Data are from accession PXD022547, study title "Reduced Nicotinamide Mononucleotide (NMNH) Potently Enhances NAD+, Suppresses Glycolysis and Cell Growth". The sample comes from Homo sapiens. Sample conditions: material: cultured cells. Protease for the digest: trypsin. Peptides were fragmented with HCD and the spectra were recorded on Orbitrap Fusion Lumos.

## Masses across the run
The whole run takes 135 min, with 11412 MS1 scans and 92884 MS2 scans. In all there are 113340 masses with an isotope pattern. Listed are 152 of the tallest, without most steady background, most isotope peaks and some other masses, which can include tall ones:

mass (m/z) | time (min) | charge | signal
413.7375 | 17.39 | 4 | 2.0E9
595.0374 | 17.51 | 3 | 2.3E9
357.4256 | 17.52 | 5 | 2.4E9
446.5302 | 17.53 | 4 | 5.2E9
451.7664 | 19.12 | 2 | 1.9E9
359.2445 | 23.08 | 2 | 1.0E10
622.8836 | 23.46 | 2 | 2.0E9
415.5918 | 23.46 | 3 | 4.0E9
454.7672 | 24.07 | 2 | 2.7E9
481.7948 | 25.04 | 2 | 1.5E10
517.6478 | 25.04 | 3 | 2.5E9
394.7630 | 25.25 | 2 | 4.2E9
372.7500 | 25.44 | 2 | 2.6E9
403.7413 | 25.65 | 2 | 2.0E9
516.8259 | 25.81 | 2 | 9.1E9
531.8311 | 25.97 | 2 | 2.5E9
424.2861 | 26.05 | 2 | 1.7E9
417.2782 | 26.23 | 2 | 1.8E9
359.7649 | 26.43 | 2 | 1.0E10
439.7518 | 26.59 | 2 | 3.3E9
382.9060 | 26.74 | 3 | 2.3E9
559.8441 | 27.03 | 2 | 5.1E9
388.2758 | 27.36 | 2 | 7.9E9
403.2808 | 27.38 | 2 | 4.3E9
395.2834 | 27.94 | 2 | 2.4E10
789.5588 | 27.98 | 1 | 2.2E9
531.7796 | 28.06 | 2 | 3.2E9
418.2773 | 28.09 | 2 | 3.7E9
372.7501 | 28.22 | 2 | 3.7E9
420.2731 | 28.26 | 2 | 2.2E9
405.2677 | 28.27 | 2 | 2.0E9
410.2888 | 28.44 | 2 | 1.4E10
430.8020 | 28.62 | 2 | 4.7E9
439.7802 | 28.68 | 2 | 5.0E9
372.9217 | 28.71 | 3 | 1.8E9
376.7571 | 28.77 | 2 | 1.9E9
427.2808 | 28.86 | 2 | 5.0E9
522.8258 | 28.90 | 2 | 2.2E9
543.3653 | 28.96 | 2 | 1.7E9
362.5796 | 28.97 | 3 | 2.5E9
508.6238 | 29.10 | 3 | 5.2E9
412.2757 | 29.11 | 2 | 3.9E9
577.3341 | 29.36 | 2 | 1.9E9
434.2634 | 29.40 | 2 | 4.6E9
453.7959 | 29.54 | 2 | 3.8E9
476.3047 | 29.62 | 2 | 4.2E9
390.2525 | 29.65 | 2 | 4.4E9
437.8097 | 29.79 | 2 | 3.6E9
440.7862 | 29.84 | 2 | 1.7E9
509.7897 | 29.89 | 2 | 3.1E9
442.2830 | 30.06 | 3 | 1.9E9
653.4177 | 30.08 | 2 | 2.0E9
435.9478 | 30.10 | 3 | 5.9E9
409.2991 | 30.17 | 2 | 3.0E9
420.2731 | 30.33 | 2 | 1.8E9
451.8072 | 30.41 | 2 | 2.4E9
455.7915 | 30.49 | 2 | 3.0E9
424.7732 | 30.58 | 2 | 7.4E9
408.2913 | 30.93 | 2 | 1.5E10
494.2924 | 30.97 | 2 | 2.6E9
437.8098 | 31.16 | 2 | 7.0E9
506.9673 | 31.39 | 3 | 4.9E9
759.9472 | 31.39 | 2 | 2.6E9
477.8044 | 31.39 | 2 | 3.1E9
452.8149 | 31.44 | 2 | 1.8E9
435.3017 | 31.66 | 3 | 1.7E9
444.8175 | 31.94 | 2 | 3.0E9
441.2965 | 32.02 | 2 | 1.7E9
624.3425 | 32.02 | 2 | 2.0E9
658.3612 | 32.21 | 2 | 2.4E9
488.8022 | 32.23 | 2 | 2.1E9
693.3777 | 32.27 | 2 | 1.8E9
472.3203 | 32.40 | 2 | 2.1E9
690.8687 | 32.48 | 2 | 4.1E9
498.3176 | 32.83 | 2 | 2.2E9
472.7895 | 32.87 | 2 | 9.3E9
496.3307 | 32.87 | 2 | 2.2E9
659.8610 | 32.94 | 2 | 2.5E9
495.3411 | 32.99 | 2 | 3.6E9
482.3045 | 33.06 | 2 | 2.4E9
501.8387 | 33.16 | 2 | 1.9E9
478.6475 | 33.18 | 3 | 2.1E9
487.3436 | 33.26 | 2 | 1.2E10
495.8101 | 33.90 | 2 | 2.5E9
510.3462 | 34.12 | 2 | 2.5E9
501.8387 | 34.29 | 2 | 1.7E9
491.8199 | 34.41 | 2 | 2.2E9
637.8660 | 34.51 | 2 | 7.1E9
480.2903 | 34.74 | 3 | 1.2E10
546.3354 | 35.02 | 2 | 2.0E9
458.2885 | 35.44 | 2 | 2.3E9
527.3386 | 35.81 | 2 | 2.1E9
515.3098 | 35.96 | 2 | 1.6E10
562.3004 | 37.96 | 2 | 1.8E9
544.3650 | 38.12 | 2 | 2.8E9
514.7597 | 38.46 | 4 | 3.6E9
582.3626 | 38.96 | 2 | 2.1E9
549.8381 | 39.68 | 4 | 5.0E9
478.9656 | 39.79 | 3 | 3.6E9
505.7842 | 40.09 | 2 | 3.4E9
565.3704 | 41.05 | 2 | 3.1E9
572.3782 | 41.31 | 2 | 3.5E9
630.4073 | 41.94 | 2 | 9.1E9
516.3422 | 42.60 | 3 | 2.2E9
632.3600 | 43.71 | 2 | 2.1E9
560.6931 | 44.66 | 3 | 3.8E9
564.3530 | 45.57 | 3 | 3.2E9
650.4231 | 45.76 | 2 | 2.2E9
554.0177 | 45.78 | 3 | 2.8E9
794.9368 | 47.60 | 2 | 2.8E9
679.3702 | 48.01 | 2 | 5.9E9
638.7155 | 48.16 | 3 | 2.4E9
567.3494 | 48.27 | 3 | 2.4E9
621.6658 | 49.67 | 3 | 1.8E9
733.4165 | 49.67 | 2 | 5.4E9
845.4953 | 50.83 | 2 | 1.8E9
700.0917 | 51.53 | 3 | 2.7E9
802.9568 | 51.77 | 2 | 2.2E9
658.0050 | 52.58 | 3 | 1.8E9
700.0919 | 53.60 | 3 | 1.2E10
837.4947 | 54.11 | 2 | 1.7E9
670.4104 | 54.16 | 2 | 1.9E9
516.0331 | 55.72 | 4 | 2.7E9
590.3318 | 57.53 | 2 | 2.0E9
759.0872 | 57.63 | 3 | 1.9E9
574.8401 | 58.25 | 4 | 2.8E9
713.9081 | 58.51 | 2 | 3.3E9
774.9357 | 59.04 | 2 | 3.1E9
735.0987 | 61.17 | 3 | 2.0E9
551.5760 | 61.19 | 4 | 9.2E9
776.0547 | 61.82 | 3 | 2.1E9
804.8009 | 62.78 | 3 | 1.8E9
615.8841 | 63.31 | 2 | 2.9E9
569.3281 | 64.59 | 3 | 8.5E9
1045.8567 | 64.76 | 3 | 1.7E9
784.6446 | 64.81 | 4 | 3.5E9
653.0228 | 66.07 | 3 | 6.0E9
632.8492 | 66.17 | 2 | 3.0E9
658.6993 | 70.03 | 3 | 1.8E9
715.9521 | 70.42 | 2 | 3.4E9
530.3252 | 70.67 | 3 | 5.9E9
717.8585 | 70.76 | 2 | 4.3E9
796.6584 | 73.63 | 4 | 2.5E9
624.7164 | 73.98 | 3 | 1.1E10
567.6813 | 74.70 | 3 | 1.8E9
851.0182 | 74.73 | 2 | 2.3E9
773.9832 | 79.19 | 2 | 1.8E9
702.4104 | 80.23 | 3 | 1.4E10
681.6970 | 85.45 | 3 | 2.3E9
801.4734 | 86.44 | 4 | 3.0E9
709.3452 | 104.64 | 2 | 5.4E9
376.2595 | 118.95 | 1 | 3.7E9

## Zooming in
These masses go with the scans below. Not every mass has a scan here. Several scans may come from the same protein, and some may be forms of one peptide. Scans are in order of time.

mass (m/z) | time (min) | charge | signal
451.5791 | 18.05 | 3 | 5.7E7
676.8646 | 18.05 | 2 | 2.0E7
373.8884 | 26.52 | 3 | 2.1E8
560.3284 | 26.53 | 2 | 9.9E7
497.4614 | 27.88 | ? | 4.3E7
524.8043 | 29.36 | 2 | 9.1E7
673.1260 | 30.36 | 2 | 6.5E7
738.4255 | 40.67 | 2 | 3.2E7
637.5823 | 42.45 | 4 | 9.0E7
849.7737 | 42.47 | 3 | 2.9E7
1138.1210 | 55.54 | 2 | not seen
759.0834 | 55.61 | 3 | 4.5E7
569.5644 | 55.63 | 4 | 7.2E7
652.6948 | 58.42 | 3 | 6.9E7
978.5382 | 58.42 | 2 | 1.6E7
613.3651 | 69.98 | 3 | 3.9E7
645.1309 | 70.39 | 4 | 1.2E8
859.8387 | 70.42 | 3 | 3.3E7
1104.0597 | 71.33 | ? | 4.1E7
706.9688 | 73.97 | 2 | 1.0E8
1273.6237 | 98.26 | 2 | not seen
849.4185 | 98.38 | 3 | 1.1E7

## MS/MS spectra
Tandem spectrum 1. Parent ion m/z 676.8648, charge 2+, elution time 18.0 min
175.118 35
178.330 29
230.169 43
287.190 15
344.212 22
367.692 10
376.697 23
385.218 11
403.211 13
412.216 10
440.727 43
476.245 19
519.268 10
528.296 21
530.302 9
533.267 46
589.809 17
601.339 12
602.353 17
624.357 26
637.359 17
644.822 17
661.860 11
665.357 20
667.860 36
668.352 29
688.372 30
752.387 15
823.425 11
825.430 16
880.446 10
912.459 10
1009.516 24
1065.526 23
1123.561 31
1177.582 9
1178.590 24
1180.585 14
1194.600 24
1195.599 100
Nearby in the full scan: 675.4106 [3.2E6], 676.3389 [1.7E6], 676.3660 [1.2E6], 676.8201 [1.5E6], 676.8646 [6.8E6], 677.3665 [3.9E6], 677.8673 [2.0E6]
Matches:
1) [TMT6plex]-GGPSHSAGANLR (prob. 99%)
Ion assignments:
175.118 35 y1
178.330 29 ?
230.169 43 tag ion
287.190 15 b1
344.212 22 b2
367.692 10 b6-18(2+)
376.697 23 b6(2+)
385.218 11 y3-17
403.211 13 b7-18(2+)
412.216 10 b7(2+)
440.727 43 b8(2+)
476.245 19 b9(2+)
519.268 10 ?
528.296 21 b4
530.302 9 y5
533.267 46 b10(2+)
589.809 17 b11(2+)
601.339 12 y6
602.353 17 ?
624.357 26 ?
637.359 17 a5
644.822 17 ?
661.860 11 ?
665.357 20 b5
667.860 36 precursor-18(2+)
668.352 29 precursor-17(2+)
688.372 30 y7
752.387 15 b6
823.425 11 b7
825.430 16 y8
880.446 10 b8
912.459 10 y9
1009.516 24 y10
1065.526 23 b10
1123.561 31 ?
1177.582 9 ?
1178.590 24 ?
1180.585 14 ?
1194.600 24 ?
1195.599 100 ?

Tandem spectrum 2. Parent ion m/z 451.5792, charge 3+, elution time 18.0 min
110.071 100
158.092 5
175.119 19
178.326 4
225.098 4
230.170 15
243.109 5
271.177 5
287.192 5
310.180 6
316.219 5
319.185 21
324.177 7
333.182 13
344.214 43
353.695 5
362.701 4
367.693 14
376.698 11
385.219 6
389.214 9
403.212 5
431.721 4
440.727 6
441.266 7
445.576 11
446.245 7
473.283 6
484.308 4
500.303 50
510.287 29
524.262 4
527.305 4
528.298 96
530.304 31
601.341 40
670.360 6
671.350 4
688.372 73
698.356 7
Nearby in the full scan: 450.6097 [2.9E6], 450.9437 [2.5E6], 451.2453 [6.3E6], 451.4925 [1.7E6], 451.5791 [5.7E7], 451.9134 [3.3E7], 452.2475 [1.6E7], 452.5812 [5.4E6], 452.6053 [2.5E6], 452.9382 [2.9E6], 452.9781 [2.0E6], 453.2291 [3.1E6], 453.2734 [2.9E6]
The same neutral mass as scan 1, in a different charge state and at about the same time. Recurring here: scan 1's b2, b4, b6(2+), b8(2+), y1, y5, y6 and y7.
Matches:
1) [TMT6plex]-GGPSHSAGANLR (prob. 99%)
Ion assignments:
110.071 100 imm. H
158.092 5 y1-17
175.119 19 y1
178.326 4 ?
225.098 4 SH internal
230.170 15 tag ion
243.109 5 GAN internal
271.177 5 y2-17
287.192 5 b1
310.180 6 ?
316.219 5 a2
319.185 21 ?
324.177 7 b5-18(2+)
333.182 13 b5(2+)
344.214 43 b2
353.695 5 ?
362.701 4 ?
367.693 14 b6-18(2+)
376.698 11 b6(2+)
385.219 6 y3-17
389.214 9 ?
403.212 5 b7-18(2+)
431.721 4 b8-18(2+)
440.727 6 b8(2+)
441.266 7 b3
445.576 11 precursor-18(3+)
446.245 7 ?
473.283 6 y4
484.308 4 ?
500.303 50 a4
510.287 29 b4-18
524.262 4 b10-18(2+)
527.305 4 ?
528.298 96 b4
530.304 31 y5
601.341 40 y6
670.360 6 y7-18
671.350 4 y7-17
688.372 73 y7
698.356 7 ?

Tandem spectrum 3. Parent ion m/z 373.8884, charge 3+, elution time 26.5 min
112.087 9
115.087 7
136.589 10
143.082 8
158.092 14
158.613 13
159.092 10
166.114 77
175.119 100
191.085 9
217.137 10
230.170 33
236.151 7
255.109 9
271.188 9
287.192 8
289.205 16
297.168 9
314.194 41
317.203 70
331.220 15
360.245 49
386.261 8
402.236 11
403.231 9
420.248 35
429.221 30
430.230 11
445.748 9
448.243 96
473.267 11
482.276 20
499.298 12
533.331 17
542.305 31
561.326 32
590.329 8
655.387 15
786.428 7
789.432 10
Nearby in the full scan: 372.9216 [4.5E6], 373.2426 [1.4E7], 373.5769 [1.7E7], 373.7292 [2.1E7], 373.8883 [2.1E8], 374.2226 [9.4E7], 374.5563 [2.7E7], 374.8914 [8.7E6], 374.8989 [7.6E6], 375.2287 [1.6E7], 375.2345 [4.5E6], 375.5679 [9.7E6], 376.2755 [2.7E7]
Matches:
1) [TMT6plex]-SMIIDRR (prob. 99%)
Ion assignments:
112.087 9 imm. R-17
115.087 7 ?
136.589 10 ?
143.082 8 ?
158.092 14 y1-17
158.613 13 ?
159.092 10 ?
166.114 77 y2(2+)
175.119 100 y1
191.085 9 ?
217.137 10 ?
230.170 33 tag ion
236.151 7 ?
255.109 9 ?
271.188 9 ?
287.192 8 ?
289.205 16 a1
297.168 9 ?
314.194 41 y2-17
317.203 70 b1
331.220 15 y2
360.245 49 ?
386.261 8 ?
402.236 11 ?
403.231 9 ?
420.248 35 a2
429.221 30 y3-17
430.230 11 b2-18
445.748 9 ?
448.243 96 b2
473.267 11 ?
482.276 20 ?
499.298 12 ?
533.331 17 a3
542.305 31 y4-17
561.326 32 b3
590.329 8 ?
655.387 15 y5-17
786.428 7 y6-17
789.432 10 b5

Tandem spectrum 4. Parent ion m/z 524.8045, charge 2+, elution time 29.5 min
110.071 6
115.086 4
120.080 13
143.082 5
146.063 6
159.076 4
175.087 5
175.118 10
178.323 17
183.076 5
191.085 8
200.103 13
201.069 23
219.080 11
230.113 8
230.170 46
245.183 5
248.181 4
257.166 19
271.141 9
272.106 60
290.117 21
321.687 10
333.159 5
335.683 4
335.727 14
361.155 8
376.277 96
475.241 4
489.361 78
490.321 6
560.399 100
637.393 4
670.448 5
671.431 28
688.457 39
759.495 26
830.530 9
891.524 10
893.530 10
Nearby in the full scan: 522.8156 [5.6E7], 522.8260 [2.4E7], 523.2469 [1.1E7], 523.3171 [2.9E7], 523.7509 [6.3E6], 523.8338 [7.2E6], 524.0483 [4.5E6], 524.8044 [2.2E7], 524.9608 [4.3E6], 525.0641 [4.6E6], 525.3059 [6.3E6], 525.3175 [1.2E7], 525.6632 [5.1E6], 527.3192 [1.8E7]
Matches:
1) MSAAQALK[TMT6plex] (prob. 99%)
Ion assignments:
110.071 6 ?
115.086 4 AA-28 internal
120.080 13 ?
143.082 5 AA internal
146.063 6 ?
159.076 4 SA internal
175.087 5 ?
175.118 10 ?
178.323 17 ?
183.076 5 ?
191.085 8 a2
200.103 13 AQ internal
201.069 23 b2-18
219.080 11 b2
230.113 8 SAA internal
230.170 46 tag ion
245.183 5 ?
248.181 4 ?
257.166 19 ?
271.141 9 AAQ internal
272.106 60 b3-18
290.117 21 b3
321.687 10 ?
333.159 5 a4
335.683 4 ?
335.727 14 ?
361.155 8 b4
376.277 96 y1
475.241 4 ?
489.361 78 y2
490.321 6 ?
560.399 100 y3
637.393 4 ?
670.448 5 y4-18
671.431 28 y4-17
688.457 39 y4
759.495 26 y5
830.530 9 y6
891.524 10 ?
893.530 10 ?

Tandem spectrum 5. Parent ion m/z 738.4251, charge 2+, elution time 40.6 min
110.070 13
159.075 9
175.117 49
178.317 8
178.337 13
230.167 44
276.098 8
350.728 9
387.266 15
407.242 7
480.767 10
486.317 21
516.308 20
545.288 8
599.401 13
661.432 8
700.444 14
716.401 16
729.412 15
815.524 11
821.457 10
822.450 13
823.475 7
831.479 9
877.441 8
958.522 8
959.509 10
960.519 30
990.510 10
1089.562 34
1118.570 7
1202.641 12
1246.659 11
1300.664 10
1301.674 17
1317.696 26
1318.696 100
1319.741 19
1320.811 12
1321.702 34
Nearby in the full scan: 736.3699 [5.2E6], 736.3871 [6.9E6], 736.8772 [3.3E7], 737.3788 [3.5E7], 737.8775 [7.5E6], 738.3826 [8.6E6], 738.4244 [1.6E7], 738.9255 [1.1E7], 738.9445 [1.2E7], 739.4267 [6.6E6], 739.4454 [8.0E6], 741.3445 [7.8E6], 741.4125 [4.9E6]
Matches:
1) K[TMT6plex]QITMEELVR (prob. 85%)
2) [TMT6plex]-KQITMEELVR (prob. 10%)
Ion assignments for the first candidate:
110.070 13 ?
159.075 9 ?
175.117 49 y1
178.317 8 ?
178.337 13 ?
230.167 44 tag ion
276.098 8 ?
350.728 9 ?
387.266 15 y3
407.242 7 b5-18(2+)
480.767 10 b6(2+)
486.317 21 b2
516.308 20 y4
545.288 8 b7(2+)
599.401 13 b3
661.432 8 ?
700.444 14 b4
716.401 16 ?
729.412 15 precursor-18(2+)
815.524 11 ?
821.457 10 ?
822.450 13 ?
823.475 7 ?
831.479 9 b5
877.441 8 y7
958.522 8 ?
959.509 10 ?
960.519 30 b6
990.510 10 y8
1089.562 34 b7
1118.570 7 y9
1202.641 12 b8
1246.659 11 ?
1300.664 10 ?
1301.674 17 ?
1317.696 26 ?
1318.696 100 ?
1319.741 19 ?
1320.811 12 ?
1321.702 34 ?

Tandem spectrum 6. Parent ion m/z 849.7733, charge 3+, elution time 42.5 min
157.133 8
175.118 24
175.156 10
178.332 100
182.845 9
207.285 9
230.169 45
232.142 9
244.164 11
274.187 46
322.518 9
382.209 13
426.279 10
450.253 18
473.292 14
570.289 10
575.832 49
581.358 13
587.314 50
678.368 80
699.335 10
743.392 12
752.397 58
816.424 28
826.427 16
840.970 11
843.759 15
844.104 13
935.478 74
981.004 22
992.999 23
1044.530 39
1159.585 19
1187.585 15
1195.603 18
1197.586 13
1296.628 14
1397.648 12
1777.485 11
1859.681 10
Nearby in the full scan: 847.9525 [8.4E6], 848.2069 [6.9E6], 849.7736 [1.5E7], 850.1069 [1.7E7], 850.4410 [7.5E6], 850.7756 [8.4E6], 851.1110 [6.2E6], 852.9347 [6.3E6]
Matches:
1) [TMT6plex]-GYLN[Deamidated]K[TMT6plex]DTHDQLSEPSEVR (prob. 99%)
Ion assignments:
157.133 8 ?
175.118 24 y1
175.156 10 ?
178.332 100 ?
182.845 9 ?
207.285 9 ?
230.169 45 tag ion
232.142 9 ?
244.164 11 ?
274.187 46 y2
322.518 9 ?
382.209 13 ?
426.279 10 ?
450.253 18 b2
473.292 14 N[Deamidated]K[TMT6plex] internal
570.289 10 y5-17
575.832 49 b6(2+)
581.358 13 ?
587.314 50 y5
678.368 80 b4
699.335 10 y12(2+)
743.392 12 b9-18(2+)
752.397 58 b9(2+)
816.424 28 b10(2+)
826.427 16 ?
840.970 11 ?
843.759 15 precursor-18(3+)
844.104 13 precursor-17(3+)
935.478 74 y14(2+)
981.004 22 b13(2+)
992.999 23 y15(2+)
1044.530 39 y9
1159.585 19 ?
1187.585 15 ?
1195.603 18 ?
1197.586 13 ?
1296.628 14 y11
1397.648 12 y12
1777.485 11 ?
1859.681 10 ?

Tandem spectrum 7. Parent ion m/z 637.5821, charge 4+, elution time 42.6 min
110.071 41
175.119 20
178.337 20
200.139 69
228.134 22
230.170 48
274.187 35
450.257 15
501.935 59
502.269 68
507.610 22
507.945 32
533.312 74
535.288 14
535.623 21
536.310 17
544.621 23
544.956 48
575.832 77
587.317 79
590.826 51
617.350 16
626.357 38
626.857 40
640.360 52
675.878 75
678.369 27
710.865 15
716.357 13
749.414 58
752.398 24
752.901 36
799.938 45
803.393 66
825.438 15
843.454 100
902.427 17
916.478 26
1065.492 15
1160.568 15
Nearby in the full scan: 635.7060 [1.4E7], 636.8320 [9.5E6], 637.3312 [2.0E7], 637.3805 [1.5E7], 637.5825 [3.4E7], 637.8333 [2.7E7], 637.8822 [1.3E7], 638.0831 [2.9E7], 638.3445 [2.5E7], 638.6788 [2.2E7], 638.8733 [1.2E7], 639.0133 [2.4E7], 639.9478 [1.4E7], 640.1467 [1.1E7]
Same neutral mass as scan 6, in a different charge state and at about the same time. Recurring here: scan 6's b2, b4, b6(2+), b9(2+), y1, y2 and y5.
Matches:
1) [TMT6plex]-GYLN[Deamidated]K[TMT6plex]DTHDQLSEPSEVR (prob. 98%)
Ion assignments:
110.071 41 imm. H
175.119 20 y1
178.337 20 ?
200.139 69 ?
228.134 22 ?
230.170 48 tag ion
274.187 35 y2
450.257 15 b2
501.935 59 b9(3+)
502.269 68 b9(3+) isotope
507.610 22 ?
507.945 32 ?
533.312 74 ?
535.288 14 ?
535.623 21 ?
536.310 17 ?
544.621 23 b10(3+)
544.956 48 ?
575.832 77 b6(2+)
587.317 79 y5
590.826 51 ?
617.350 16 b7-18(2+)
626.357 38 b7(2+)
626.857 40 b7(2+) isotope
640.360 52 ?
675.878 75 ?
678.369 27 b4
710.865 15 ?
716.357 13 y6
749.414 58 ?
752.398 24 b9(2+)
752.901 36 b9(2+) isotope
799.938 45 ?
803.393 66 y7
825.438 15 ?
843.454 100 ?
902.427 17 ?
916.478 26 y8
1065.492 15 ?
1160.568 15 ?

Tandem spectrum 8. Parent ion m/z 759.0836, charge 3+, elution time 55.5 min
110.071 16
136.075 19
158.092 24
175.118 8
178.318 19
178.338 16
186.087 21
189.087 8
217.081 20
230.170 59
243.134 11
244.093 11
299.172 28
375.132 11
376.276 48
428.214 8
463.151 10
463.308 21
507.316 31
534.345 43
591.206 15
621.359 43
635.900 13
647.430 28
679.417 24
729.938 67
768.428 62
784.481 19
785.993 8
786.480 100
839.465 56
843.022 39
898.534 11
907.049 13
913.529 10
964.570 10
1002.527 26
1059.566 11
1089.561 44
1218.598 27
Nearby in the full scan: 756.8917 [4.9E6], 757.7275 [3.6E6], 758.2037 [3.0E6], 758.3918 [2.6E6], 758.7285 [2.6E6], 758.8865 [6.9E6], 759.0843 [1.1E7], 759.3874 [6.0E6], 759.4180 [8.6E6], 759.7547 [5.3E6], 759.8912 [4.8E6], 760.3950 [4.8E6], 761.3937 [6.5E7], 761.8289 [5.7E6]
Matches:
1) TDMDQIITSK[TMT6plex]EHLASK[TMT6plex] (prob. 99%)
Ion assignments:
110.071 16 imm. H
136.075 19 ?
158.092 24 ?
175.118 8 ?
178.318 19 ?
178.338 16 ?
186.087 21 ?
189.087 8 a2
217.081 20 b2
230.170 59 tag ion
243.134 11 ?
244.093 11 DQ internal
299.172 28 ?
375.132 11 MDQ internal
376.276 48 y1
428.214 8 ?
463.151 10 b4
463.308 21 y2
507.316 31 ?
534.345 43 y3
591.206 15 b5
621.359 43 ?
635.900 13 y7(2+)
647.430 28 y4
679.417 24 y8(2+)
729.938 67 y9(2+)
768.428 62 ?
784.481 19 y5
785.993 8 ?
786.480 100 y10(2+)
839.465 56 ?
843.022 39 y11(2+)
898.534 11 y12-17(2+)
907.049 13 y12(2+)
913.529 10 y6
964.570 10 y13(2+)
1002.527 26 ?
1059.566 11 ?
1089.561 44 ?
1218.598 27 ?

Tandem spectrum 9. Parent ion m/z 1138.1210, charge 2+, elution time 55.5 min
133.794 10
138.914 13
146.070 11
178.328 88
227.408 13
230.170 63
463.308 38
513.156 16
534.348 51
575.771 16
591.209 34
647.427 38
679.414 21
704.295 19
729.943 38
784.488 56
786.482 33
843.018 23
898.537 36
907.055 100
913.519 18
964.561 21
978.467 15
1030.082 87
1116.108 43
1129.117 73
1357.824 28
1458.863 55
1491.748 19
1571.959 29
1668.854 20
The same neutral mass as scan 8, in a different charge state and at about the same time. The peaks in common include scan 8's y5, y6, y8(2+), y9(2+), y10(2+), y11(2+), y12(2+) and y13(2+).
Matches:
1) TDMDQIITSK[TMT6plex]EHLASK[TMT6plex] (prob. 99%)
Ion assignments:
133.794 10 ?
138.914 13 ?
146.070 11 ?
178.328 88 ?
227.408 13 ?
230.170 63 tag ion
463.308 38 y2
513.156 16 ?
534.348 51 y3
575.771 16 ?
591.209 34 b5
647.427 38 y4
679.414 21 y8(2+)
704.295 19 b6
729.943 38 y9(2+)
784.488 56 y5
786.482 33 y10(2+)
843.018 23 y11(2+)
898.537 36 y12-17(2+)
907.055 100 y12(2+)
913.519 18 y6
964.561 21 y13(2+)
978.467 15 ?
1030.082 87 y14(2+)
1116.108 43 ?
1129.117 73 precursor-18(2+)
1357.824 28 y8
1458.863 55 y9
1491.748 19 b11
1571.959 29 y10
1668.854 20 ?

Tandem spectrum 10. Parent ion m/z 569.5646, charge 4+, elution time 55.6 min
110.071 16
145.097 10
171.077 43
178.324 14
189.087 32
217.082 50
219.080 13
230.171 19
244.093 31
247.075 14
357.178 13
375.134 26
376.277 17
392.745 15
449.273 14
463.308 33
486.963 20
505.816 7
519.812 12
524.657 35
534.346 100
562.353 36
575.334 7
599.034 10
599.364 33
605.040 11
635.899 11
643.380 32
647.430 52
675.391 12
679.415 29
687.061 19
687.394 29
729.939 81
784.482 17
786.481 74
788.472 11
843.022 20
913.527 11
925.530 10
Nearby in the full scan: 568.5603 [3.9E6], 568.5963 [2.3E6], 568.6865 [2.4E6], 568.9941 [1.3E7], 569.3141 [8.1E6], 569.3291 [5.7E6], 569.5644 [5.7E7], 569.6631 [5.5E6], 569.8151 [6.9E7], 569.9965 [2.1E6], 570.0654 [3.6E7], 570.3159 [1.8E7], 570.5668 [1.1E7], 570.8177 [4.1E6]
The same neutral mass as scan 8, in a different charge state and at about the same time. The peaks in common include that scan's y4, y5, y6, y7(2+), y8(2+), y9(2+), y10(2+) and y11(2+).
Matches:
1) TDMDQIITSK[TMT6plex]EHLASK[TMT6plex] (prob. 99%)
Ion assignments:
110.071 16 imm. H
145.097 10 ?
171.077 43 ?
178.324 14 ?
189.087 32 a2
217.082 50 b2
219.080 13 DM-28 internal
230.171 19 tag ion
244.093 31 DQ internal
247.075 14 DM internal
357.178 13 DQI internal
375.134 26 MDQ internal
376.277 17 y1
392.745 15 y5(2+)
449.273 14 ?
463.308 33 y2
486.963 20 y9(3+)
505.816 7 ?
519.812 12 ?
524.657 35 y10(3+)
534.346 100 y3
562.353 36 y11(3+)
575.334 7 ?
599.034 10 ?
599.364 33 ?
605.040 11 y12(3+)
635.899 11 y7(2+)
643.380 32 y13(3+)
647.430 52 y4
675.391 12 TSK[TMT6plex]E internal
679.415 29 y8(2+)
687.061 19 y14(3+)
687.394 29 y14(3+) isotope
729.939 81 y9(2+)
784.482 17 y5
786.481 74 y10(2+)
788.472 11 ?
843.022 20 y11(2+)
913.527 11 y6
925.530 10 ?

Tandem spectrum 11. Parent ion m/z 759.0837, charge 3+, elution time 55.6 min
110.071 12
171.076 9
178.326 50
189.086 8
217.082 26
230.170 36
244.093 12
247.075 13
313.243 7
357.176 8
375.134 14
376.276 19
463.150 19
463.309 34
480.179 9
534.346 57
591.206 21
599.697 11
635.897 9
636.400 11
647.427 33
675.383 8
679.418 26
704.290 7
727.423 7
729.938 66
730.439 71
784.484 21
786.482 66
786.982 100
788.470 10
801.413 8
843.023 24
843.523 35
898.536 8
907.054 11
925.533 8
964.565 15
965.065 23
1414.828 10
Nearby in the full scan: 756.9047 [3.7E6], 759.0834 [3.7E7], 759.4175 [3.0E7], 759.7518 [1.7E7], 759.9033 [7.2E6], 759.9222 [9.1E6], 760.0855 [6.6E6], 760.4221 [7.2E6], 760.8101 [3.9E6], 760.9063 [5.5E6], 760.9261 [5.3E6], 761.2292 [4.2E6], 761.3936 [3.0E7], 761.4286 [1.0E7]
The same neutral mass as scan 10, at another charge and at about the same time. The peaks in common include scan 10's y3, y4, y5, y7(2+), y8(2+), y9(2+), y10(2+) and y11(2+).
Matches:
1) TDMDQIITSK[TMT6plex]EHLASK[TMT6plex] (prob. 99%)
Ion assignments:
110.071 12 imm. H
171.076 9 ?
178.326 50 ?
189.086 8 a2
217.082 26 b2
230.170 36 tag ion
244.093 12 DQ internal
247.075 13 DM internal
313.243 7 ?
357.176 8 DQI internal
375.134 14 MDQ internal
376.276 19 y1
463.150 19 b4
463.309 34 y2
480.179 9 ?
534.346 57 y3
591.206 21 b5
599.697 11 ?
635.897 9 y7(2+)
636.400 11 y7(2+) isotope
647.427 33 y4
675.383 8 TSK[TMT6plex]E internal
679.418 26 y8(2+)
704.290 7 b6
727.423 7 ?
729.938 66 y9(2+)
730.439 71 y9(2+) isotope
784.484 21 y5
786.482 66 y10(2+)
786.982 100 y10(2+) isotope
788.470 10 ?
801.413 8 ?
843.023 24 y11(2+)
843.523 35 y11(2+) isotope
898.536 8 y12-17(2+)
907.054 11 y12(2+)
925.533 8 ?
964.565 15 y13(2+)
965.065 23 y13(2+) isotope
1414.828 10 ?

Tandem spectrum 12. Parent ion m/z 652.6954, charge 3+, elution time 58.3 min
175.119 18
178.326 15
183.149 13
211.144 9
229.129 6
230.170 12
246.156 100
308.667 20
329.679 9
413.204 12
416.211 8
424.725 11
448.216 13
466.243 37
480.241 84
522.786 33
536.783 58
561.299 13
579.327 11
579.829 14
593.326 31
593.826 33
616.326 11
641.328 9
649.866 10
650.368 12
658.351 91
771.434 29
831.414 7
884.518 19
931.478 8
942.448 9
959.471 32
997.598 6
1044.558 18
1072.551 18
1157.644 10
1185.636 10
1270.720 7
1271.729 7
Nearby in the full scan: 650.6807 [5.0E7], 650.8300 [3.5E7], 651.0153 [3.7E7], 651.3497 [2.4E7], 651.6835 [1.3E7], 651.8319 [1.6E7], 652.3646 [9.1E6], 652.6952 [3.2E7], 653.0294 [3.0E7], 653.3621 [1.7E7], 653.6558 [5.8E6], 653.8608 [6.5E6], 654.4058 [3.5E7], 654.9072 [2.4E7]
Matches:
1) [TMT6plex]-RDDGTGQLLLPLSDAR (prob. 99%)
Ion assignments:
175.119 18 y1
178.326 15 ?
183.149 13 LP-28 internal
211.144 9 LP internal
229.129 6 y2-17
230.170 12 tag ion
246.156 100 y2
308.667 20 b3(2+)
329.679 9 y6(2+)
413.204 12 PLSD internal
416.211 8 b6(2+)
424.725 11 ?
448.216 13 y4
466.243 37 ?
480.241 84 b7(2+)
522.786 33 ?
536.783 58 b8(2+)
561.299 13 y5
579.327 11 ?
579.829 14 ?
593.326 31 b9(2+)
593.826 33 b9(2+) isotope
616.326 11 b3
641.328 9 y6-17
649.866 10 b10(2+)
650.368 12 b10(2+) isotope
658.351 91 y6
771.434 29 y7
831.414 7 b6
884.518 19 y8
931.478 8 a7
942.448 9 b7-17
959.471 32 b7
997.598 6 y9
1044.558 18 a8
1072.551 18 b8
1157.644 10 a9
1185.636 10 b9
1270.720 7 ?
1271.729 7 ?

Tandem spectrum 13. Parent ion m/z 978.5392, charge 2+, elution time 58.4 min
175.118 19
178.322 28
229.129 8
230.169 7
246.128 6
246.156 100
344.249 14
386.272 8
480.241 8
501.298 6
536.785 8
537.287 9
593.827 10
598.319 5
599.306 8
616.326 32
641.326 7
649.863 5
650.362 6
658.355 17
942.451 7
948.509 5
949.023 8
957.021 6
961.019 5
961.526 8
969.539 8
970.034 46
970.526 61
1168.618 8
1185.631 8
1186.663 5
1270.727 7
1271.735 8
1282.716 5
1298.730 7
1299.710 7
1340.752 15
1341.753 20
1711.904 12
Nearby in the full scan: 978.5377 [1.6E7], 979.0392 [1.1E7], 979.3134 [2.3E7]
Same neutral mass as scan 12, in a different charge state and at about the same time. Shared peaks include scan 12's b3, b8(2+), b9, b10(2+), y1, y2 and y6.
Matches:
1) [TMT6plex]-RDDGTGQLLLPLSDAR (prob. 99%)
Ion assignments:
175.118 19 y1
178.322 28 ?
229.129 8 y2-17
230.169 7 tag ion
246.128 6 ?
246.156 100 y2
344.249 14 ?
386.272 8 b1
480.241 8 ?
501.298 6 b2
536.785 8 b8(2+)
537.287 9 b8(2+) isotope
593.827 10 ?
598.319 5 b3-18
599.306 8 b3-17
616.326 32 b3
641.326 7 y6-17
649.863 5 b10(2+)
650.362 6 b10(2+) isotope
658.355 17 y6
942.451 7 b7-17
948.509 5 ?
949.023 8 ?
957.021 6 ?
961.019 5 ?
961.526 8 ?
969.539 8 precursor-18(2+)
970.034 46 precursor-17(2+)
970.526 61 ?
1168.618 8 b9-17
1185.631 8 b9
1186.663 5 ?
1270.727 7 a10
1271.735 8 a10 isotope
1282.716 5 ?
1298.730 7 b10
1299.710 7 ?
1340.752 15 y13
1341.753 20 y13 isotope
1711.904 12 ?

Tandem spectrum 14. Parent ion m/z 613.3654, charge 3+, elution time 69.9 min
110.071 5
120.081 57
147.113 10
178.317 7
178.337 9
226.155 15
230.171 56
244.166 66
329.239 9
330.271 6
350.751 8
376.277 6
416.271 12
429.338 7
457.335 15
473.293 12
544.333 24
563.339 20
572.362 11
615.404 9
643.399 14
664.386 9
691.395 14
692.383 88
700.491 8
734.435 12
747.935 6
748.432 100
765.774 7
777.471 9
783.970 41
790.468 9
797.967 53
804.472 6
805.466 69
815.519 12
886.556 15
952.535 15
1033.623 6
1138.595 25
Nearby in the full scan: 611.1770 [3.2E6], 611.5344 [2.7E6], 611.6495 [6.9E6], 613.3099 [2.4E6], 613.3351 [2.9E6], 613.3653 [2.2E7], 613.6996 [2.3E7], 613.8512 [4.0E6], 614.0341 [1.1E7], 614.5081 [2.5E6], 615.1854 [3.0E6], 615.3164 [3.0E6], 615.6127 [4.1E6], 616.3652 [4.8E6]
Matches:
1) [TMT6plex]-VQHPNGNK[TMT6plex]EK[TMT6plex] (prob. 90%)
Ion assignments:
110.071 5 imm. H
120.081 57 ?
147.113 10 ?
178.317 7 ?
178.337 9 ?
226.155 15 ?
230.171 56 tag ion
244.166 66 ?
329.239 9 b1
330.271 6 ?
350.751 8 ?
376.277 6 y1
416.271 12 ?
429.338 7 ?
457.335 15 ?
473.293 12 ?
544.333 24 ?
563.339 20 ?
572.362 11 ?
615.404 9 ?
643.399 14 ?
664.386 9 ?
691.395 14 b4
692.383 88 ?
700.491 8 ?
734.435 12 ?
747.935 6 ?
748.432 100 ?
765.774 7 ?
777.471 9 ?
783.970 41 ?
790.468 9 ?
797.967 53 ?
804.472 6 ?
805.466 69 b5
815.519 12 ?
886.556 15 ?
952.535 15 ?
1033.623 6 y5
1138.595 25 ?

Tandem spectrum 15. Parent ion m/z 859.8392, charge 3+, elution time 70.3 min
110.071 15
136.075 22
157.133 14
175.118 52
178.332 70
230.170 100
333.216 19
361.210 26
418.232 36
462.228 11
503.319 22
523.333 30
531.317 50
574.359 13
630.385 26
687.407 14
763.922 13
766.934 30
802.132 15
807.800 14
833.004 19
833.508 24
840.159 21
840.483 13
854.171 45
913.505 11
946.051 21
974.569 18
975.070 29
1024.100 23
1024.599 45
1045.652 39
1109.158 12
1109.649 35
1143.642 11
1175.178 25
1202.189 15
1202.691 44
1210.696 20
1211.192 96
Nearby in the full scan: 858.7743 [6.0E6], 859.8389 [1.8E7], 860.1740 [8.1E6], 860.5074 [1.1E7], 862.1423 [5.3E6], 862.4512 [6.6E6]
Matches:
1) [TMT6plex]-MGIVGPEFK[TMT6plex]DK[TMT6plex]LLSAER (prob. 99%)
Ion assignments:
110.071 15 ?
136.075 22 ?
157.133 14 ?
175.118 52 y1
178.332 70 ?
230.170 100 tag ion
333.216 19 a1
361.210 26 b1
418.232 36 b2
462.228 11 y4
503.319 22 a3
523.333 30 y7(2+)
531.317 50 b3
574.359 13 ?
630.385 26 b4
687.407 14 b5
763.922 13 ?
766.934 30 b10(2+)
802.132 15 ?
807.800 14 ?
833.004 19 y10(2+)
833.508 24 y10(2+) isotope
840.159 21 ?
840.483 13 ?
854.171 45 precursor-17(3+)
913.505 11 b7
946.051 21 y12(2+)
974.569 18 y13(2+)
975.070 29 y13(2+) isotope
1024.100 23 y14(2+)
1024.599 45 y14(2+) isotope
1045.652 39 y7
1109.158 12 y16(2+)
1109.649 35 ?
1143.642 11 y8-17
1175.178 25 ?
1202.189 15 b16(2+)
1202.691 44 ?
1210.696 20 ?
1211.192 96 ?

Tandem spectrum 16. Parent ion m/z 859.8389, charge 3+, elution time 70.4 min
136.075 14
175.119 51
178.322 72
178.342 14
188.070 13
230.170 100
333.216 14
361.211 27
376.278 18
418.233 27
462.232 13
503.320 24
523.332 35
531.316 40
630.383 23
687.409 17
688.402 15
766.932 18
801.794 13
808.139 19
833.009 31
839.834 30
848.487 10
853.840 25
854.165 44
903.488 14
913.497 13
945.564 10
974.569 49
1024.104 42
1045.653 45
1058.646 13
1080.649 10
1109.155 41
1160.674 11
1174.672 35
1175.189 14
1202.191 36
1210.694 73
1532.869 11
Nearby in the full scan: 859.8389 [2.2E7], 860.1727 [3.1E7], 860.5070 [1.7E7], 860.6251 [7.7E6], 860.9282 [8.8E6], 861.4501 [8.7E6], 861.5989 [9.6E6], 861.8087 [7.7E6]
The same precursor as scan 15 and at about the same time. The peaks in common include that scan's y1, y4, y7, y7(2+), y10(2+), y13(2+), y14(2+) and y16(2+).
Matches:
1) [TMT6plex]-MGIVGPEFK[TMT6plex]DK[TMT6plex]LLSAER (prob. 99%)
Ion assignments:
136.075 14 ?
175.119 51 y1
178.322 72 ?
178.342 14 ?
188.070 13 ?
230.170 100 tag ion
333.216 14 a1
361.211 27 b1
376.278 18 ?
418.233 27 b2
462.232 13 y4
503.320 24 a3
523.332 35 y7(2+)
531.316 40 b3
630.383 23 b4
687.409 17 b5
688.402 15 y6
766.932 18 b10(2+)
801.794 13 ?
808.139 19 ?
833.009 31 y10(2+)
839.834 30 ?
848.487 10 ?
853.840 25 precursor-18(3+)
854.165 44 precursor-17(3+)
903.488 14 ?
913.497 13 b7
945.564 10 b11(2+)
974.569 49 y13(2+)
1024.104 42 y14(2+)
1045.653 45 y7
1058.646 13 b13(2+)
1080.649 10 y15(2+)
1109.155 41 y16(2+)
1160.674 11 y8
1174.672 35 ?
1175.189 14 ?
1202.191 36 b16(2+)
1210.694 73 ?
1532.869 11 b10

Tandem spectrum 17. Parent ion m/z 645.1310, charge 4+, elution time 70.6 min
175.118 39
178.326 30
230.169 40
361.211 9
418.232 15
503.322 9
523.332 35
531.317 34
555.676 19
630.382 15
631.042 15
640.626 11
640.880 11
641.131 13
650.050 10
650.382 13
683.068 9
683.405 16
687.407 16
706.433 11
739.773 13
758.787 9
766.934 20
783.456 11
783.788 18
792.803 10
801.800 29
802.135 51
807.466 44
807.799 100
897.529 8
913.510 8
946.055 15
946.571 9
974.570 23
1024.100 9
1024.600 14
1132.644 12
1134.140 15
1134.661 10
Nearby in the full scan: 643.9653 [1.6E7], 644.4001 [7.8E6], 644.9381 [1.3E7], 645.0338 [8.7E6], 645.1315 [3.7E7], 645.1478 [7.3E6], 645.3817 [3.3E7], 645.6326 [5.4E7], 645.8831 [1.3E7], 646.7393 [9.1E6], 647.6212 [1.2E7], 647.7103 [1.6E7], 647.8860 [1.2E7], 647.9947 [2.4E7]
The same neutral mass as scan 16, in a different charge state and at about the same time. Shared peaks include that scan's b4, b5, b7, b10(2+), y1, y7(2+), y13(2+) and y14(2+).
Matches:
1) [TMT6plex]-MGIVGPEFK[TMT6plex]DK[TMT6plex]LLSAER (prob. 99%)
Ion assignments:
175.118 39 y1
178.326 30 ?
230.169 40 tag ion
361.211 9 b1
418.232 15 b2
503.322 9 a3
523.332 35 y7(2+)
531.317 34 b3
555.676 19 y10(3+)
630.382 15 b4
631.042 15 y12(3+)
640.626 11 precursor-18(4+)
640.880 11 precursor-17(4+)
641.131 13 precursor-17(4+) isotope
650.050 10 y13(3+)
650.382 13 y13(3+) isotope
683.068 9 y14(3+)
683.405 16 y14(3+) isotope
687.407 16 b5
706.433 11 ?
739.773 13 y16(3+)
758.787 9 b15(3+)
766.934 20 b10(2+)
783.456 11 ?
783.788 18 ?
792.803 10 ?
801.800 29 b16(3+)
802.135 51 b16(3+) isotope
807.466 44 ?
807.799 100 ?
897.529 8 y11(2+)
913.510 8 b7
946.055 15 y12(2+)
946.571 9 ?
974.570 23 y13(2+)
1024.100 9 y14(2+)
1024.600 14 y14(2+) isotope
1132.644 12 ?
1134.140 15 ?
1134.661 10 ?

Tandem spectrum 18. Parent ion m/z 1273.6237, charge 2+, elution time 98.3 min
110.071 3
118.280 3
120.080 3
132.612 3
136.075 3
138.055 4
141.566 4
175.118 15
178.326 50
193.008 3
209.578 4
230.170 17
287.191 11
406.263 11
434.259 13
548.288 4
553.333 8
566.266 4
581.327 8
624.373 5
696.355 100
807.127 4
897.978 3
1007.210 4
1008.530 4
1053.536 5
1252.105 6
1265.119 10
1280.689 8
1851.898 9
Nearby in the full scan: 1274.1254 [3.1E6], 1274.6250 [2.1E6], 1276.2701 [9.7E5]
Matches:
1) [TMT6plex]-GFFDPNTEENLTYLQLMER (prob. 90%)
Ion assignments:
110.071 3 ?
118.280 3 ?
120.080 3 imm. F
132.612 3 ?
136.075 3 imm. Y
138.055 4 ?
141.566 4 ?
175.118 15 y1
178.326 50 ?
193.008 3 ?
209.578 4 ?
230.170 17 tag ion
287.191 11 b1
406.263 11 a2
434.259 13 b2
548.288 4 y4
553.333 8 a3
566.266 4 ?
581.327 8 b3
624.373 5 ?
696.355 100 b4
807.127 4 ?
897.978 3 ?
1007.210 4 ?
1008.530 4 ?
1053.536 5 y8
1252.105 6 ?
1265.119 10 precursor-17(2+)
1280.689 8 ?
1851.898 9 ?

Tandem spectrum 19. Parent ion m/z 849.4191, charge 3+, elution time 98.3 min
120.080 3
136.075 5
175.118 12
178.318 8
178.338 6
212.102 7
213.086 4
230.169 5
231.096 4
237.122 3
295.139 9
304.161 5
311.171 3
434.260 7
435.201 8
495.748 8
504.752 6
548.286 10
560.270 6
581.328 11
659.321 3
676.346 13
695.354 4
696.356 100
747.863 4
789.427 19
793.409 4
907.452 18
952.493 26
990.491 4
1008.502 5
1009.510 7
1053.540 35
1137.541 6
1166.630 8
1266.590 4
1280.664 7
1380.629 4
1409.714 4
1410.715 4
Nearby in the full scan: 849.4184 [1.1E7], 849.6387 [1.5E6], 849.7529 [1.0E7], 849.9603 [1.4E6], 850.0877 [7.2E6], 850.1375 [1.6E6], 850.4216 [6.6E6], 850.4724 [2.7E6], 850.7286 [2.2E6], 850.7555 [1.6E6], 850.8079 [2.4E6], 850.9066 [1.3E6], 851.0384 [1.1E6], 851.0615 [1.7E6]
Same neutral mass as scan 18, in a different charge state and at about the same time. The peaks in common include that scan's b2, b3, b4, y1, y4 and y8.
Matches:
1) [TMT6plex]-GFFDPNTEENLTYLQLMER (prob. 99%)
Ion assignments:
120.080 3 imm. F
136.075 5 imm. Y
175.118 12 y1
178.318 8 ?
178.338 6 ?
212.102 7 PN internal
213.086 4 DP internal
230.169 5 tag ion
231.096 4 TE internal
237.122 3 ?
295.139 9 ?
304.161 5 y2
311.171 3 ?
434.260 7 b2
435.201 8 y3
495.748 8 ?
504.752 6 ?
548.286 10 y4
560.270 6 ?
581.328 11 b3
659.321 3 y5-17
676.346 13 y5
695.354 4 ?
696.356 100 b4
747.863 4 ?
789.427 19 y6
793.409 4 b5
907.452 18 b6
952.493 26 y7
990.491 4 b7-18
1008.502 5 b7
1009.510 7 b7 isotope
1053.540 35 y8
1137.541 6 b8
1166.630 8 y9
1266.590 4 b9
1280.664 7 y10
1380.629 4 b10
1409.714 4 y11
1410.715 4 y11 isotope

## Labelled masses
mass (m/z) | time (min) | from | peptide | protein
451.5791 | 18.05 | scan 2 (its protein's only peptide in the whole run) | [TMT6plex]-GGPSHSAGANLR | ANKZF1 (rests on one peptide)
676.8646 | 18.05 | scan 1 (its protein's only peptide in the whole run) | [TMT6plex]-GGPSHSAGANLR | ANKZF1 (rests on one peptide)
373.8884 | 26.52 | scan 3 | [TMT6plex]-SMIIDRR | PLEC
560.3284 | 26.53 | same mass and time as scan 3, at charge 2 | [TMT6plex]-SMIIDRR | PLEC
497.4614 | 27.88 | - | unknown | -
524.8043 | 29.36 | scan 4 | MSAAQALK[TMT6plex] | PLEC
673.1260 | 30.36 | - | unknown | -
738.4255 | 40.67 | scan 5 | K[TMT6plex]QITMEELVR (site uncertain) | PLEC
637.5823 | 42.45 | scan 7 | [TMT6plex]-GYLN[Deamidated]K[TMT6plex]DTHDQLSEPSEVR | PLEC
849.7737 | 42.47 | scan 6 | [TMT6plex]-GYLN[Deamidated]K[TMT6plex]DTHDQLSEPSEVR | PLEC
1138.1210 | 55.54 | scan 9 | TDMDQIITSK[TMT6plex]EHLASK[TMT6plex] | NIBAN2
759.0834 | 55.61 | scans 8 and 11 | TDMDQIITSK[TMT6plex]EHLASK[TMT6plex] | NIBAN2
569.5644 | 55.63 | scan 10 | TDMDQIITSK[TMT6plex]EHLASK[TMT6plex] | NIBAN2
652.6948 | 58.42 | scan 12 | [TMT6plex]-RDDGTGQLLLPLSDAR | PLEC
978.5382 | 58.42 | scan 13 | [TMT6plex]-RDDGTGQLLLPLSDAR | PLEC
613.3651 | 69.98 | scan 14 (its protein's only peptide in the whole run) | [TMT6plex]-VQHPNGNK[TMT6plex]EK[TMT6plex] | IGHM (rests on one peptide)
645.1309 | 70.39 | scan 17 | [TMT6plex]-MGIVGPEFK[TMT6plex]DK[TMT6plex]LLSAER | PLEC
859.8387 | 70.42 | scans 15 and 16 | [TMT6plex]-MGIVGPEFK[TMT6plex]DK[TMT6plex]LLSAER | PLEC
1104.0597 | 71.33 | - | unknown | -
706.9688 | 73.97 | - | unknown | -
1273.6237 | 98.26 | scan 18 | [TMT6plex]-GFFDPNTEENLTYLQLMER | PLEC
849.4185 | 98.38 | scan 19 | [TMT6plex]-GFFDPNTEENLTYLQLMER | PLEC

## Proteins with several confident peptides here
- Scans 3, 4, 5, 6, 7, 12, 13, 15, 16, 17, 18 and 19: 7 peptides of Plectin (PLEC, Q15149). These scans cover residues 3964-3981, 4003-4018, 4027-4036, 4130-4146, 4226-4244, 4329-4335 and 4505-4512 of its 4684 residues.